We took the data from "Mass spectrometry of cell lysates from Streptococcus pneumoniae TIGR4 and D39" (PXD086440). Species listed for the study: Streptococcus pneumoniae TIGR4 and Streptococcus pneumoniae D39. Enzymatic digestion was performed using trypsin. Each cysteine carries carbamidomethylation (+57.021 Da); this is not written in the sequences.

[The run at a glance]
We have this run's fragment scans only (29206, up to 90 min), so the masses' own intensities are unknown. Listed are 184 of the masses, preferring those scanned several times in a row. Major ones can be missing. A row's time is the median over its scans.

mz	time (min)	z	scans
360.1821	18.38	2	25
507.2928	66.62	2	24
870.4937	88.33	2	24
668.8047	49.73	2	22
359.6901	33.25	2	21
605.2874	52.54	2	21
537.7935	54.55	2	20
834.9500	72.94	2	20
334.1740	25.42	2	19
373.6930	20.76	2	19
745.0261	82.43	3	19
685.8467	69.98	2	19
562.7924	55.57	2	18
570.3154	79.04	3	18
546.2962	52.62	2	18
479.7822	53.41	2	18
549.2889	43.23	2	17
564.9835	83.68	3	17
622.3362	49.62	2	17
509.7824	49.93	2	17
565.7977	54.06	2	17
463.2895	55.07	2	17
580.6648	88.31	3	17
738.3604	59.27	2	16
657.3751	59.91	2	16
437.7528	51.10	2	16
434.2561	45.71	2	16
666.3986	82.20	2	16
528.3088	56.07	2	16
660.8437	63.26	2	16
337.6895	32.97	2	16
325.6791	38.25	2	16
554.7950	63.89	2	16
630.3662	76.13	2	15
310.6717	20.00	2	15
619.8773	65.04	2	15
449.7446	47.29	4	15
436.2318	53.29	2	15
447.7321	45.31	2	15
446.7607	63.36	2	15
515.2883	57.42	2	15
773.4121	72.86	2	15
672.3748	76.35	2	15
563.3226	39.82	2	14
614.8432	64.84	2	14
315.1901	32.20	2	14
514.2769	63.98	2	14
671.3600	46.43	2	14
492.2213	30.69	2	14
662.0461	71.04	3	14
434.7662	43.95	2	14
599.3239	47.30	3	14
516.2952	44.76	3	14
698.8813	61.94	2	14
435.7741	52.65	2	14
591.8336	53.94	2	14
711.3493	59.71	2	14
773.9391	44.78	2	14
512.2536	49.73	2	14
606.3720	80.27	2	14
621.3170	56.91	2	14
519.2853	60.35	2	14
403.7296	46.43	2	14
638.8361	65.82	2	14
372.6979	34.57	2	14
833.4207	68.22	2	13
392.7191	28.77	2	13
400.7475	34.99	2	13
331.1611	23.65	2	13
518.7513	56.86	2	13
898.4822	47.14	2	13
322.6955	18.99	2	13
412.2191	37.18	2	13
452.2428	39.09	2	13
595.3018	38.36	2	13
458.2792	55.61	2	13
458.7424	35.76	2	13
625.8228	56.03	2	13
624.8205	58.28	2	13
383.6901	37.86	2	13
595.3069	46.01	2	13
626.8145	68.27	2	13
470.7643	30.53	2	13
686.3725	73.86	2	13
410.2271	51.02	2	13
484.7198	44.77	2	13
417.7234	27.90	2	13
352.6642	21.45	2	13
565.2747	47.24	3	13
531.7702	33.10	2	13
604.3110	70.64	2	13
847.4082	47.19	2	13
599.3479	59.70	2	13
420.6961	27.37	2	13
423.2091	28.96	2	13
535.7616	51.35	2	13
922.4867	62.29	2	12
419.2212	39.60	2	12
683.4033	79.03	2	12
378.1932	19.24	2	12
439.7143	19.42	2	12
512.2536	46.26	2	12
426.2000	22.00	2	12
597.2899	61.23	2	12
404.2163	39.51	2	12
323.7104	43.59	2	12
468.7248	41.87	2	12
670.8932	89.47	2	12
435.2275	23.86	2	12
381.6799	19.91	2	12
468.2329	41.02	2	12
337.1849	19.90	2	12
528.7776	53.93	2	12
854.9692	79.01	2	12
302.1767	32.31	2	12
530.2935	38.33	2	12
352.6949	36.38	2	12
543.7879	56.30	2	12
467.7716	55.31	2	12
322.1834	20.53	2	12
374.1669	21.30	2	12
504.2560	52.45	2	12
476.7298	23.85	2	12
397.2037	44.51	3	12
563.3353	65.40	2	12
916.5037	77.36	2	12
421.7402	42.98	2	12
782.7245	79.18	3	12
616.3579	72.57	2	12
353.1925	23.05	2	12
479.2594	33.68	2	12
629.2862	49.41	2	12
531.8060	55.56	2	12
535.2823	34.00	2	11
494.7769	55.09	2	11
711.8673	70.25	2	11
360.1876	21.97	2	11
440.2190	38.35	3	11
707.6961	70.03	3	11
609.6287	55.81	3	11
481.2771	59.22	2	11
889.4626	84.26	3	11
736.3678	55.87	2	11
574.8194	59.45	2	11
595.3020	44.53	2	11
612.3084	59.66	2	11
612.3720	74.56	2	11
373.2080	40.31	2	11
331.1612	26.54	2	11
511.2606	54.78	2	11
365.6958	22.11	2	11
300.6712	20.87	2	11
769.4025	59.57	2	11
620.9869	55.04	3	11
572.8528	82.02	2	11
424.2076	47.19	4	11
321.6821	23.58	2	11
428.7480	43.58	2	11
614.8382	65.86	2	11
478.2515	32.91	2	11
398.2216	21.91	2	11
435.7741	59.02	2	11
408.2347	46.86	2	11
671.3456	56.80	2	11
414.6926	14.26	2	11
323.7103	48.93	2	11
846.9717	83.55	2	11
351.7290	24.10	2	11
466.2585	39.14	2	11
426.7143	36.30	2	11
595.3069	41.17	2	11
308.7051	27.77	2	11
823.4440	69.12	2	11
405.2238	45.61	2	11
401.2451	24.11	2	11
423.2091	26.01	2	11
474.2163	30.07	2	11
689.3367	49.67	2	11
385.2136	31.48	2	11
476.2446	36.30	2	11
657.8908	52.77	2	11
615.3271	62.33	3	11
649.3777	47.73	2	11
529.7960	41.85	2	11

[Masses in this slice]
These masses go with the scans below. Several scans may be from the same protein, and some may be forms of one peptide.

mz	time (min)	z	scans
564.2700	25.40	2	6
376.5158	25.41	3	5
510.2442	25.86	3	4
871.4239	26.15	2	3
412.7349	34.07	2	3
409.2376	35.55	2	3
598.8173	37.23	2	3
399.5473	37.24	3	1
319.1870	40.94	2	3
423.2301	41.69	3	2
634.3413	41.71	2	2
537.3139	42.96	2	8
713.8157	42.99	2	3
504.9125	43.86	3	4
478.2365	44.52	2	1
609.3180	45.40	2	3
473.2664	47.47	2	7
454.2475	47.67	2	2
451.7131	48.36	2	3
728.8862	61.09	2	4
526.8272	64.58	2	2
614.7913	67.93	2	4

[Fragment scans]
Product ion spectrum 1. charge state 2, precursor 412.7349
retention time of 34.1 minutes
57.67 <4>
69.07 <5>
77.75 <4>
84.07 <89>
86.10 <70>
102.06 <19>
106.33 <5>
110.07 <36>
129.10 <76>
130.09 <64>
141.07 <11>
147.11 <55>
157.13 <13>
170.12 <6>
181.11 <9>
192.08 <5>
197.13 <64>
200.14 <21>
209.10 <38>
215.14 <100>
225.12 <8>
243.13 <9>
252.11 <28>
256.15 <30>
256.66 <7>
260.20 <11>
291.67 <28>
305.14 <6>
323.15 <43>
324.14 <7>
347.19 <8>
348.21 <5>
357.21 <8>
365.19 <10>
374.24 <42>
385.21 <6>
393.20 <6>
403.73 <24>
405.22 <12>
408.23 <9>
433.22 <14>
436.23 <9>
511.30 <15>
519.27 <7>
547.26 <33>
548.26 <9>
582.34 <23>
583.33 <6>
Ion assignments: 147.11 y_1, 260.20 y_2, 374.24 y_3, 511.30 y_4, 256.15 y_4^2, 582.34 y_5, 291.67 y_5^2, 348.21 y_6^2, 243.13 b_2, 357.21 y_3-NH3, 225.12 b_2-H2O, 433.22 b_4-H2O, 547.26 b_5-H2O, 102.06 a_1, 215.14 a_2, 403.73 parent-H2O^2, 181.11 int. AH-CO, 209.10 int. AH, 323.15 int. AHN, 365.19 int. HNI, 86.10 Imm-L/I, 110.07 Imm-H
Match: ELAHNIK (99%)

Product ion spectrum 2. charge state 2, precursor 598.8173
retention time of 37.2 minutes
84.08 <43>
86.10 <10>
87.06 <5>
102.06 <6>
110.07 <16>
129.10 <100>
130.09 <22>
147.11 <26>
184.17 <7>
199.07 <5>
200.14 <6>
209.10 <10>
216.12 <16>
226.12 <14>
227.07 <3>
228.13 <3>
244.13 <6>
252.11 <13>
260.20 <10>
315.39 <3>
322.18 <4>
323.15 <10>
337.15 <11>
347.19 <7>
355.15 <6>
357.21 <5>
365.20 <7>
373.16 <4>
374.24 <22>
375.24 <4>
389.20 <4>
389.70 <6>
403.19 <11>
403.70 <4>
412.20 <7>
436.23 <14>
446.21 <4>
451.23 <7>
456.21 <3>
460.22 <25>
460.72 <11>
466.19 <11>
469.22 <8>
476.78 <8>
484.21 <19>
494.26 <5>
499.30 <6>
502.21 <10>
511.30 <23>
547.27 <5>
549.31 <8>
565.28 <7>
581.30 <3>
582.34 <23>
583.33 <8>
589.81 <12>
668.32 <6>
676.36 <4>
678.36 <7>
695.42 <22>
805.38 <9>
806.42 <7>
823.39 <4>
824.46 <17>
Relative to scan 1, this peptide measures about 372.16 Da heavier. Recurring here: scan 1's y_1, y_2, y_3, y_4 and y_5.
Ion assignments: 147.11 y_1, 260.20 y_2, 374.24 y_3, 511.30 y_4, 582.34 y_5, 695.42 y_6, 824.46 y_7, 476.78 y_8^2, 373.16 b_3, 502.21 b_4, 823.39 b_7, 412.20 b_7^2, 469.22 b_8^2, 357.21 y_3-NH3, 494.26 y_4-NH3, 227.07 b_2-H2O, 355.15 b_3-H2O, 484.21 b_4-H2O, 668.32 b_6-H2O, 805.38 b_7-H2O, 403.19 b_7-H2O^2, 460.22 b_8-H2O^2, 460.72 b_8-NH3^2, 102.06 a_1, 589.81 parent-H2O^2, 200.14 int. NI-CO, 209.10 int. AH, 228.13 int. NI, 244.13 int. DK, 252.11 int. HN, 322.18 int. LAH, 323.15 int. AHN, 436.23 int. LAHN, 451.23 int. ELAH, 86.10 Imm-L/I, 87.06 Imm-N, 110.07 Imm-H
Match: EDKELAHNIK (99%)

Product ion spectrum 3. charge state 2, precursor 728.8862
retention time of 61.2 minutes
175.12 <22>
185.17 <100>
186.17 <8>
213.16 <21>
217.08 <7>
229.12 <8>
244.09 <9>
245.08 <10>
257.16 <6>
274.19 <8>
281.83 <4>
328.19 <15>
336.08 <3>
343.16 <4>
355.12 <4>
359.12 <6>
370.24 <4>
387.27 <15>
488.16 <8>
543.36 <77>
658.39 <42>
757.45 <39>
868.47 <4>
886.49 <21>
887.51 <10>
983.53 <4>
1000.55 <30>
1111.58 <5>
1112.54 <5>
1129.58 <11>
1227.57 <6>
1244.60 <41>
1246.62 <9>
Ion assignments: 175.12 y_1, 274.19 y_2, 387.27 y_3, 543.36 y_5, 658.39 y_6, 757.45 y_7, 886.49 y_8, 1000.55 y_9, 1129.58 y_10, 1244.60 y_11, 213.16 b_2, 328.19 b_3, 257.16 y_2-NH3, 370.24 y_3-NH3, 868.47 y_8-H2O, 983.53 y_9-NH3, 1111.58 y_10-H2O, 1227.57 y_11-NH3, 185.17 a_2, 229.12 int. ID, 244.09 int. EN, 245.08 int. DE, 343.16 int. NEV, 359.12 int. DEN, 488.16 int. DENE
Match: VIDENEVDGVIVR (99%)

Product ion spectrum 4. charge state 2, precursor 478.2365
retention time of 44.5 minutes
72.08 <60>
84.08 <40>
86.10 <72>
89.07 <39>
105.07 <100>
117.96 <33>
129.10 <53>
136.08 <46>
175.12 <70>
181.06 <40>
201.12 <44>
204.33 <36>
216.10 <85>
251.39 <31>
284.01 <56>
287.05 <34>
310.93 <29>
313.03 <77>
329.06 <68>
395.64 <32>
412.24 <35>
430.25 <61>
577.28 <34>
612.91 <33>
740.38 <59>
Ion assignments: 175.12 y_1, 430.25 y_4, 740.38 y_6, 216.10 b_2, 412.24 y_4-H2O, 136.08 Imm-Y
Match: SQYFASPR (90%)

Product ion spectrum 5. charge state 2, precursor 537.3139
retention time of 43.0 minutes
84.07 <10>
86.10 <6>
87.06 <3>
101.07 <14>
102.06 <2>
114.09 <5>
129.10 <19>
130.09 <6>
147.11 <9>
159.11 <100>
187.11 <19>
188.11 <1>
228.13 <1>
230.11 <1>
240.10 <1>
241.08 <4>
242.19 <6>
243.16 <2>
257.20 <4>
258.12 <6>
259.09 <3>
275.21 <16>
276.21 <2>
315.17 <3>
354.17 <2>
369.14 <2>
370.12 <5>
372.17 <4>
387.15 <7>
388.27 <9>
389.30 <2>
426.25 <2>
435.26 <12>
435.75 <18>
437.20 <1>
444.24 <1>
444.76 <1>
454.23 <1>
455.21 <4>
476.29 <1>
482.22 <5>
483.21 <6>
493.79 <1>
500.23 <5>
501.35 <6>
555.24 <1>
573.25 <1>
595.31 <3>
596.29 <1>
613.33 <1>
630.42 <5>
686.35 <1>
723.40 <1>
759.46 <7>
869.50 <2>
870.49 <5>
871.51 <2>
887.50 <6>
Ion assignments: 147.11 y_1, 275.21 y_2, 630.42 y_5, 759.46 y_6, 887.50 y_7, 493.79 y_8^2, 187.11 b_2, 315.17 b_3, 573.25 b_5, 129.10 y_1-H2O, 130.09 y_1-NH3, 257.20 y_2-H2O, 869.50 y_7-H2O, 870.49 y_7-NH3, 435.26 y_7-H2O^2, 435.75 y_7-NH3^2, 555.24 b_5-H2O, 159.11 a_2, 228.13 int. VQ, 241.08 int. EE-H2O, 242.19 int. IK, 259.09 int. EE, 369.14 int. QEE-H2O, 387.15 int. QEE, 500.23 int. QEEI, 86.10 Imm-L/I, 102.06 Imm-E
Match: SVQEEIIKK (99%)

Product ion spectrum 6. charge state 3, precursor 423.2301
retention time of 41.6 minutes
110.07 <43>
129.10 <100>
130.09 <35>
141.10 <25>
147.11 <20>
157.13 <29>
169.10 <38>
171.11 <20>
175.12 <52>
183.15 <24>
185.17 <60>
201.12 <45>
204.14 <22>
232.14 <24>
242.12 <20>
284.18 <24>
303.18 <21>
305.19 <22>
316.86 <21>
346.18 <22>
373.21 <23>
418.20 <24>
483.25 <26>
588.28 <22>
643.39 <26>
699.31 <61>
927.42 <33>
Ion assignments: 175.12 y_1, 232.14 y_2, 346.18 y_3, 483.25 y_4, 699.31 y_6, 927.42 y_8, 110.07 Imm-H
Match: KVIDISEHNGR (99%)

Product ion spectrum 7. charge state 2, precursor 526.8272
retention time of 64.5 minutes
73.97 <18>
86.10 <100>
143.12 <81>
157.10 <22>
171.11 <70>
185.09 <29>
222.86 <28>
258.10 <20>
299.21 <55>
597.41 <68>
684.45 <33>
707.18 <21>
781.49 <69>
Ion assignments: 597.41 y_5, 299.21 y_5^2, 684.45 y_6, 781.49 y_7, 171.11 b_2, 143.12 a_2, 157.10 int. PS-CO, 185.09 int. PS, 86.10 Imm-L/I
Match: GLTPSPLVLR (90%)

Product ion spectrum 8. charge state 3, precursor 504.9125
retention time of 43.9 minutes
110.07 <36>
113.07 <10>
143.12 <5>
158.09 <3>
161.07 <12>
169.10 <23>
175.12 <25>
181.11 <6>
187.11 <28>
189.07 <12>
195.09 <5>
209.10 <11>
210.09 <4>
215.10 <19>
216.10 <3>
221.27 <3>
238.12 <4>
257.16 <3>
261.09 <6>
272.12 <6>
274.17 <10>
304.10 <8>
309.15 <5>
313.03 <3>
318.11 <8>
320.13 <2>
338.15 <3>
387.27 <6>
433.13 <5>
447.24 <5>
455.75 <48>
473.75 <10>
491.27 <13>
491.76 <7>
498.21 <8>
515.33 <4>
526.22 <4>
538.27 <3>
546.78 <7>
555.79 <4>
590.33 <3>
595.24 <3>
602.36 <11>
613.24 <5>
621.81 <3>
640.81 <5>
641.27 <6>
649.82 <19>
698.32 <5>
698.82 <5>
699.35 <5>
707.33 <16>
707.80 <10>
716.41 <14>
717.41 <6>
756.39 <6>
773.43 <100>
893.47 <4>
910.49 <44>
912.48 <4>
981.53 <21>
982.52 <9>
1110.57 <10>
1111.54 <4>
Ion assignments: 175.12 y_1, 387.27 y_3, 515.33 y_4, 602.36 y_5, 716.41 y_6, 773.43 y_7, 910.49 y_8, 455.75 y_8^2, 981.53 y_9, 491.27 y_9^2, 1110.57 y_10, 555.79 y_10^2, 649.82 y_12^2, 707.33 y_13^2, 215.10 b_2, 272.12 b_3, 158.09 y_1-NH3, 257.16 y_2-NH3, 756.39 y_7-NH3, 893.47 y_8-NH3, 447.24 y_8-NH3^2, 546.78 y_10-H2O^2, 640.81 y_12-H2O^2, 698.32 y_13-H2O^2, 698.82 y_13-NH3^2, 187.11 a_2, 161.07 int. GM-CO, 181.11 int. AH-CO, 189.07 int. GM, 195.09 int. HG, 209.10 int. AH, 261.09 int. ME, 304.10 int. DGM, 318.11 int. GME, 110.07 Imm-H
Match: VDGMEAHGNSQIVR (99%)

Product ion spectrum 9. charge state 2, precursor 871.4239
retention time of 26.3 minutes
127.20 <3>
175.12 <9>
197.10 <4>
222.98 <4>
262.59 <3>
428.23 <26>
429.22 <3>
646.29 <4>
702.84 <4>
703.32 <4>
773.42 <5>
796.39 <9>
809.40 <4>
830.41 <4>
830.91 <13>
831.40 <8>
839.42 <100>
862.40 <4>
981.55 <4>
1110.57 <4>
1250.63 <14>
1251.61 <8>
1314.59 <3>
Compared with scan 8, the neutral mass is about 229.12 Da heavier. Recurring here: that scan's y_1, y_7 and y_10.
Ion assignments: 175.12 y_1, 773.42 y_7, 1110.57 y_10, 428.23 b_4, 1250.63 y_12-CH4SO, 197.10 b_2-NH3, 839.42 parent-CH4SO^2, 862.40 parent-H2O^2
Match: GRVDGM[Oxidation]EAHGNSQIVR (90%)

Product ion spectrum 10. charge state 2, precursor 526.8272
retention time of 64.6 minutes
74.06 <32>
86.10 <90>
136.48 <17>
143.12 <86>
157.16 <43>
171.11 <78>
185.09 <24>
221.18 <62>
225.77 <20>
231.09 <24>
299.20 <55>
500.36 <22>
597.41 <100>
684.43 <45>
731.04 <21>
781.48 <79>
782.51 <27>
The same precursor as scan 7 and at about the same time. Shared peaks include that scan's b_2, y_5, y_5^2, y_6 and y_7.
Ion assignments: 500.36 y_4, 597.41 y_5, 299.20 y_5^2, 684.43 y_6, 781.48 y_7, 171.11 b_2, 143.12 a_2, 185.09 int. PS, 74.06 Imm-T, 86.10 Imm-L/I
Match: GLTPSPLVLR (99%)

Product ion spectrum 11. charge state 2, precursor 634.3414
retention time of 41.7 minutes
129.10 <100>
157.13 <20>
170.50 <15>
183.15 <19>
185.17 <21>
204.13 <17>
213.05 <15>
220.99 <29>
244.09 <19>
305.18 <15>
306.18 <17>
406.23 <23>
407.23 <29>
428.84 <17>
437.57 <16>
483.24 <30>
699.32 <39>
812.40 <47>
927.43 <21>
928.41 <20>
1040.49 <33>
The same neutral mass as scan 6, at another charge and at about the same time. Shared peaks include scan 6's y_4, y_6 and y_8.
Ion assignments: 483.24 y_4, 699.32 y_6, 812.40 y_7, 927.43 y_8
Match: KVIDISEHNGR (90%)

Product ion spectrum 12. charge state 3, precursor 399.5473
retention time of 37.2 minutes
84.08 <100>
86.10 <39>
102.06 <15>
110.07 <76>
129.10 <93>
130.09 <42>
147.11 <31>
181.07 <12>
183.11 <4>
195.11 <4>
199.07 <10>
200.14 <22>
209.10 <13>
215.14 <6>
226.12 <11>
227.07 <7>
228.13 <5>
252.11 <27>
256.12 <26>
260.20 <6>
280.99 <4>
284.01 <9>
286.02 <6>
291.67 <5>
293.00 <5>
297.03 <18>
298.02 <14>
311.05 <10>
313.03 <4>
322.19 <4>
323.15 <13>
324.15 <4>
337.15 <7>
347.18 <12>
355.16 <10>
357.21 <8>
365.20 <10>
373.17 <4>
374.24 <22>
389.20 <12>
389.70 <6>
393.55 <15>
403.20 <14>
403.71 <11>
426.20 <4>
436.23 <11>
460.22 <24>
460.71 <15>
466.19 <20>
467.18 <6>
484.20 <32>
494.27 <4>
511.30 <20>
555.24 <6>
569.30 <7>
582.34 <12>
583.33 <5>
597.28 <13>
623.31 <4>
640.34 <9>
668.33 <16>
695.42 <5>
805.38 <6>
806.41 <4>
Same neutral mass as scan 2, at another charge and at about the same time. Recurring here: that scan's b_3, y_1, y_2, y_3, y_4, y_5 and y_6.
Ion assignments: 147.11 y_1, 260.20 y_2, 374.24 y_3, 511.30 y_4, 582.34 y_5, 291.67 y_5^2, 695.42 y_6, 373.17 b_3, 129.10 y_1-H2O, 130.09 y_1-NH3, 357.21 y_3-NH3, 494.27 y_4-NH3, 227.07 b_2-H2O, 355.16 b_3-H2O, 484.20 b_4-H2O, 597.28 b_5-H2O, 668.33 b_6-H2O, 805.38 b_7-H2O, 403.20 b_7-H2O^2, 460.22 b_8-H2O^2, 460.71 b_8-NH3^2, 102.06 a_1, 393.55 parent-H2O^3, 200.14 int. NI-CO, 209.10 int. AH, 228.13 int. NI, 252.11 int. HN, 322.19 int. LAH, 323.15 int. AHN, 365.20 int. HNI, 436.23 int. LAHN, 84.08 Imm-K-NH3, 86.10 Imm-L/I, 110.07 Imm-H
Match: EDKELAHNIK (99%)

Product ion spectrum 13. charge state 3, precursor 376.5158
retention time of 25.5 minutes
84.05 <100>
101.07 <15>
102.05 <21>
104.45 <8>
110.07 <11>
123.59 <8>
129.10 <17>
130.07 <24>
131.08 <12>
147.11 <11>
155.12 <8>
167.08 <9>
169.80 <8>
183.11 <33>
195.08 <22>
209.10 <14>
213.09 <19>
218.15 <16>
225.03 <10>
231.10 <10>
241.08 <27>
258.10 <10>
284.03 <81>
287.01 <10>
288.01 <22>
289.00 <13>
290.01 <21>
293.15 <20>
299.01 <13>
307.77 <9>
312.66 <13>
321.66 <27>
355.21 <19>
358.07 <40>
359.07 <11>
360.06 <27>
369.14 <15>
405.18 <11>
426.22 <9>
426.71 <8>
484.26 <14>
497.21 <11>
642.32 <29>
Ion assignments: 147.11 y_1, 218.15 y_2, 355.21 y_3, 484.26 y_4, 293.15 y_5^2, 642.32 y_6, 321.66 y_6^2, 129.10 y_1-H2O, 312.66 y_6-H2O^2, 426.22 y_8-H2O^2, 426.71 y_8-NH3^2, 241.08 b_2-H2O, 369.14 b_3-H2O, 102.05 a_1, 231.10 a_2, 101.07 Imm-Q, 110.07 Imm-H
Match: EEQVGTEHAK (99%)

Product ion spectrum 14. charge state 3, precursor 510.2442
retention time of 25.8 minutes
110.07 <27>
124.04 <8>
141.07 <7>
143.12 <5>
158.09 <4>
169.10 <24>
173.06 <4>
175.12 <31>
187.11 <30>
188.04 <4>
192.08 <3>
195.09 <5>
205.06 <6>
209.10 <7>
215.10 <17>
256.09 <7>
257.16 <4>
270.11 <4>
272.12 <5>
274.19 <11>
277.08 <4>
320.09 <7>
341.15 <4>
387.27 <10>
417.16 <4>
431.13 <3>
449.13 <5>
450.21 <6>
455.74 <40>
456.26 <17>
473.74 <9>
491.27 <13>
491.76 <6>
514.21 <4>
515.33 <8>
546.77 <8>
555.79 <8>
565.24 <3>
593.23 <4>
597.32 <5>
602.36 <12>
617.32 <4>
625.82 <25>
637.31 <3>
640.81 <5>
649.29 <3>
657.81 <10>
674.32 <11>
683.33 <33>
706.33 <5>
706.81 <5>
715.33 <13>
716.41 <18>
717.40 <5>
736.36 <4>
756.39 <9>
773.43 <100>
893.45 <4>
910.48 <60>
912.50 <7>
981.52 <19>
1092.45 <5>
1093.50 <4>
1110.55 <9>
Relative to scan 8, this peptide measures about 16.00 Da heavier. Recurring here: that scan's y_6, y_7, y_8, y_8^2, y_9, y_9^2, y_10 and y_10^2. Moved by the same mass, divided by the ion's charge: scan 8's y_12^2 to 657.81, y_13^2 to 715.33.
Ion assignments: 175.12 y_1, 274.19 y_2, 387.27 y_3, 515.33 y_4, 602.36 y_5, 716.41 y_6, 773.43 y_7, 910.48 y_8, 455.74 y_8^2, 981.52 y_9, 491.27 y_9^2, 1110.55 y_10, 555.79 y_10^2, 657.81 y_12^2, 715.33 y_13^2, 215.10 b_2, 272.12 b_3, 158.09 y_1-NH3, 257.16 y_2-NH3, 756.39 y_7-NH3, 893.45 y_8-NH3, 546.77 y_10-H2O^2, 625.82 y_12-CH4SO^2, 683.33 y_13-CH4SO^2, 706.33 y_13-H2O^2, 706.81 y_13-NH3^2, 187.11 a_2, 173.06 int. DG, 195.09 int. HG, 205.06 int. GM[Oxidation], 209.10 int. AH, 277.08 int. M[Oxidation]E, 449.13 int. DGM[Oxidation]E, 110.07 Imm-H
Match: VDGM[Oxidation]EAHGNSQIVR (99%)

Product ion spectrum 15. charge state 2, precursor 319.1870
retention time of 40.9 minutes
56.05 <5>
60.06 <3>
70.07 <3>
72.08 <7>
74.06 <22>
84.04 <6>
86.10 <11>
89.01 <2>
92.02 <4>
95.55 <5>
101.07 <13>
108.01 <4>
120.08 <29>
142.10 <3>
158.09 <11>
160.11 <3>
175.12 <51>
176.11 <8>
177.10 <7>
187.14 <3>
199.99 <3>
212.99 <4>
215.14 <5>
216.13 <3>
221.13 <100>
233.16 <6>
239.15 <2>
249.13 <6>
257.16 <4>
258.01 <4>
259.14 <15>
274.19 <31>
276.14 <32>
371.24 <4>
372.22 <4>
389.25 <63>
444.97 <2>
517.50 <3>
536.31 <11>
Ion assignments: none
Match: not identified

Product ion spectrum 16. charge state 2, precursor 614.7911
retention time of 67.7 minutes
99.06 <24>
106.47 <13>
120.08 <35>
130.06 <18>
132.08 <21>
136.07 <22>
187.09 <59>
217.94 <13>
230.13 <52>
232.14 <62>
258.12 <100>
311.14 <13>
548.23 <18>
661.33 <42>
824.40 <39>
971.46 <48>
Ion assignments: 232.14 y_2, 661.33 y_6, 971.46 y_8, 258.12 b_2, 230.13 a_2, 120.08 Imm-F, 136.07 Imm-Y
Match: AWFYINSDGR (99%)

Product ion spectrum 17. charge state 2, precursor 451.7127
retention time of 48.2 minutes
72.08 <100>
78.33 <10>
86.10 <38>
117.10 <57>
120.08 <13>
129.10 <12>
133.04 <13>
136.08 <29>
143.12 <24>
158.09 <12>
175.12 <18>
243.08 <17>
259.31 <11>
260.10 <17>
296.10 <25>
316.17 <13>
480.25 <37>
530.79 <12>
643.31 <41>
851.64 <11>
Ion assignments: 175.12 y_1, 480.25 y_4, 643.31 y_5, 260.10 b_2, 158.09 y_1-NH3, 316.17 y_3-NH3, 72.08 Imm-V, 120.08 Imm-F, 133.04 Imm-C(cam), 136.08 Imm-Y
Match: VCYFTGR (95%)

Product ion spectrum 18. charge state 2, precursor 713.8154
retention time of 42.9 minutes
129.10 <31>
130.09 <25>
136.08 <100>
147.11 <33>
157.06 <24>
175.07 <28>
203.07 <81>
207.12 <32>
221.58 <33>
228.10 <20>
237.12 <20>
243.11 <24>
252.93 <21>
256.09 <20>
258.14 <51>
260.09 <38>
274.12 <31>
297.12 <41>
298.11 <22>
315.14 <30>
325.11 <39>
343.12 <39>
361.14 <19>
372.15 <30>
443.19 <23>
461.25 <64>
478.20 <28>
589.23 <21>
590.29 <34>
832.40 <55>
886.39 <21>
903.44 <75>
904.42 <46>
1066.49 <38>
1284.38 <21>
Ion assignments: 147.11 y_1, 461.25 y_3, 590.29 y_4, 832.40 y_6, 903.44 y_7, 1066.49 y_8, 203.07 b_2, 260.09 b_3, 361.14 b_4, 129.10 y_1-H2O, 130.09 y_1-NH3, 258.14 y_2-NH3, 343.12 b_4-H2O, 175.07 a_2, 372.15 int. NQE, 443.19 int. ANQE, 136.08 Imm-Y
Match: SDGTYANQEWQK (99%)

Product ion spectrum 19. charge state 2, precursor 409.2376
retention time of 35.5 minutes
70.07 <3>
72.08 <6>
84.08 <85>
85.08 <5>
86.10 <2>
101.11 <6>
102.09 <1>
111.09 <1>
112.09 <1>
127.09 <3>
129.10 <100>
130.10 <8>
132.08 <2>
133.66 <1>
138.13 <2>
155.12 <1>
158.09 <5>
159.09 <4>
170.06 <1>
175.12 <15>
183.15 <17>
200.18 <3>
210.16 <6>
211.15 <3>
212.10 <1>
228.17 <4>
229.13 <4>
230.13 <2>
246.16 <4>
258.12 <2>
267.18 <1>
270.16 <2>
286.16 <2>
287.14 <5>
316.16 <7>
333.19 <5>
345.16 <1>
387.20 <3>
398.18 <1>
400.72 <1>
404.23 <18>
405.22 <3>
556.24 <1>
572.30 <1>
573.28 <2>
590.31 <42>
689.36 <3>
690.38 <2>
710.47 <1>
Ion assignments: 175.12 y_1, 246.16 y_2, 333.19 y_3, 404.23 y_4, 590.31 y_5, 228.17 b_2, 158.09 y_1-NH3, 229.13 y_2-NH3, 316.16 y_3-NH3, 387.20 y_4-NH3, 572.30 y_5-H2O, 573.28 y_5-NH3, 287.14 y_5-NH3^2, 210.16 b_2-H2O, 211.15 b_2-NH3, 101.11 a_1, 200.18 a_2, 400.72 parent-NH3^2, 345.16 int. WAS, 72.08 Imm-V, 84.08 Imm-K-NH3, 112.09 Imm-R-NH3, 159.09 Imm-W
Match: KVWASAR (99%)

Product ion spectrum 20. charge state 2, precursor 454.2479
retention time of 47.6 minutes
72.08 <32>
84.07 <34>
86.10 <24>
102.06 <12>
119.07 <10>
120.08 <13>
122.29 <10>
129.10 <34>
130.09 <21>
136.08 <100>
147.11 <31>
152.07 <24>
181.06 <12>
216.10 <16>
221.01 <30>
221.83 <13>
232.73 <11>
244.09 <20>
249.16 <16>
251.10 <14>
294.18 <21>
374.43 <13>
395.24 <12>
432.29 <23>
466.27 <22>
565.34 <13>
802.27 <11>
Ion assignments: 147.11 y_1, 294.18 y_2, 395.24 y_3, 466.27 y_4, 565.34 y_5, 244.09 b_2, 129.10 y_1-H2O, 130.09 y_1-NH3, 216.10 a_2, 72.08 Imm-V, 102.06 Imm-E, 120.08 Imm-F
Match: NEVVATFK (99%)

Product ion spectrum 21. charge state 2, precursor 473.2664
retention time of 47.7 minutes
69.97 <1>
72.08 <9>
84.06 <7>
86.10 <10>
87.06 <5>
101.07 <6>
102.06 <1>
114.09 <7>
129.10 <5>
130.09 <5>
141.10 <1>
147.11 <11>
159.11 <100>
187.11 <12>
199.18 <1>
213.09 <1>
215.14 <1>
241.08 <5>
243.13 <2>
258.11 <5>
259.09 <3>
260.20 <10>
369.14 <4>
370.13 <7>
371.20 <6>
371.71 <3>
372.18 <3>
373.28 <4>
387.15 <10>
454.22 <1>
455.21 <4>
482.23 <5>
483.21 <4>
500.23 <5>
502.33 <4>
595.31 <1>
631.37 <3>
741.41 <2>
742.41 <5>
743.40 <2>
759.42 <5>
Against scan 5, this peptide measures about 128.10 Da lighter. Recurring here: that scan's b_2 and y_1. Shifted by that mass: scan 5's y_5 to 502.33 (y_4 here), y_6 to 631.37 (y_5 here), y_7 to 759.42 (y_6 here).
Ion assignments: 147.11 y_1, 260.20 y_2, 373.28 y_3, 502.33 y_4, 631.37 y_5, 759.42 y_6, 187.11 b_2, 129.10 y_1-H2O, 130.09 y_1-NH3, 741.41 y_6-H2O, 742.41 y_6-NH3, 371.71 y_6-NH3^2, 159.11 a_2, 215.14 int. EI-CO, 241.08 int. EE-H2O, 243.13 int. EI, 258.11 int. QE, 259.09 int. EE, 369.14 int. QEE-H2O, 372.18 int. EEI, 387.15 int. QEE, 500.23 int. QEEI, 72.08 Imm-V, 86.10 Imm-L/I, 101.07 Imm-Q, 102.06 Imm-E
Match: SVQEEIIK (99%)

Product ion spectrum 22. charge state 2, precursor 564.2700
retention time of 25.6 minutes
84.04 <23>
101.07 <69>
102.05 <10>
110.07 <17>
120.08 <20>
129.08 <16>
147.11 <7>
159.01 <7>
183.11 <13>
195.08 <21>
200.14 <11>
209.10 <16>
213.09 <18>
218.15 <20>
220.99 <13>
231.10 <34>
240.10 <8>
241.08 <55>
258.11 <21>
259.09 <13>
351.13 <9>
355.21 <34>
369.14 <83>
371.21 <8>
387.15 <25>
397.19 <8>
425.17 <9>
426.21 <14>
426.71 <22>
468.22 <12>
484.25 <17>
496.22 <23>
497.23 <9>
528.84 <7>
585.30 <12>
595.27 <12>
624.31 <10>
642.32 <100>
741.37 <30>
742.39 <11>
The same neutral mass as scan 13, at another charge and at about the same time. The peaks in common include scan 13's y_1, y_2, y_3, y_4 and y_6.
Ion assignments: 147.11 y_1, 218.15 y_2, 355.21 y_3, 484.25 y_4, 585.30 y_5, 642.32 y_6, 259.09 b_2, 387.15 b_3, 200.14 y_2-H2O, 624.31 y_6-H2O, 426.71 y_8-NH3^2, 241.08 b_2-H2O, 369.14 b_3-H2O, 102.05 a_1, 231.10 a_2, 209.10 int. HA, 240.10 int. EQ-H2O, 258.11 int. EQ, 84.04 Imm-E-H2O, 101.07 Imm-Q, 110.07 Imm-H
Match: EEQVGTEHAK (99%)

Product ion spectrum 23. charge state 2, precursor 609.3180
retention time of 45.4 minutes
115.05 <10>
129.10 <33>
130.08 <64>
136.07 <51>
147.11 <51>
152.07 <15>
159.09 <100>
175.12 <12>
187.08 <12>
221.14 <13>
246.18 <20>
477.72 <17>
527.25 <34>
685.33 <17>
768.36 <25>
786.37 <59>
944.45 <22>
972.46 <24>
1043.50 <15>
Ion assignments: 147.11 y_1, 246.18 y_2, 527.25 b_5, 685.33 b_7, 786.37 b_8, 972.46 b_9, 129.10 y_1-H2O, 1043.50 y_10-H2O, 768.36 b_8-H2O, 477.72 b_9-H2O^2, 944.45 a_9, 159.09 Imm-W
Match: RAPSDTGTWVK (99%)

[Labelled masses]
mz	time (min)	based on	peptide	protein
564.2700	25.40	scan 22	EEQVGTEHAK	lytC
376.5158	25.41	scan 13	EEQVGTEHAK	lytC
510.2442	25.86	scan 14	VDGM[Oxidation]EAHGNSQIVR	fusA
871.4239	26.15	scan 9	GRVDGM[Oxidation]EAHGNSQIVR	fusA
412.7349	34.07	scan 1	ELAHNIK	lytC
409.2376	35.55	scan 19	KVWASAR	rpmB
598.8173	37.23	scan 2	EDKELAHNIK	lytC
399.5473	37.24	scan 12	EDKELAHNIK	lytC
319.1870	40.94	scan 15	no label	-
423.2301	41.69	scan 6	KVIDISEHNGR	lytC
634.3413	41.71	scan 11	KVIDISEHNGR	lytC
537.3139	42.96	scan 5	SVQEEIIKK	fusA
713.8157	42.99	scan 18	SDGTYANQEWQK	lytC
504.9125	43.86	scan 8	VDGMEAHGNSQIVR	fusA
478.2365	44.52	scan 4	SQYFASPR	Serine protease, subtilase family (A0A0H2UP55)
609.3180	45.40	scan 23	RAPSDTGTWVK	lytC
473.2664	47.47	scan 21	SVQEEIIK	fusA
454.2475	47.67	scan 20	NEVVATFK	Serine protease, subtilase family (A0A0H2UP55)
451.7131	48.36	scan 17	VCYFTGR	rpmB
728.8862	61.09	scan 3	VIDENEVDGVIVR	lytC
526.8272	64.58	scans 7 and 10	GLTPSPLVLR	Serine protease, subtilase family (A0A0H2UP55)
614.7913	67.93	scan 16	AWFYINSDGR	lytC

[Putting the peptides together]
- Scans 1, 2, 3, 6, 11, 12, 13, 16, 18, 22 and 23: 8 peptides of Lysozyme (lytC, A0A0H2XFA2). These scans cover residues 89-98, 196-207, 282-302, 309-321, 328-337 and 397-407 of its 490 residues.
- Scans 4, 7, 10 and 20: 3 peptides of Serine protease, subtilase family (SP_0641, A0A0H2UP55). These scans cover residues 752-759, 774-781 and 1049-1058 of its 2140 residues.
- Scans 5, 8, 9, 14 and 21: 4 peptides of Elongation factor G (fusA, Q04MH7). These scans cover residues 627-642 and 680-688 of its 693 residues.
- Scans 17 and 19: 2 peptides of Large ribosomal subunit protein bL28 (rpmB, Q04M37). These scans cover residues 4-10 and 46-52 of its 62 residues.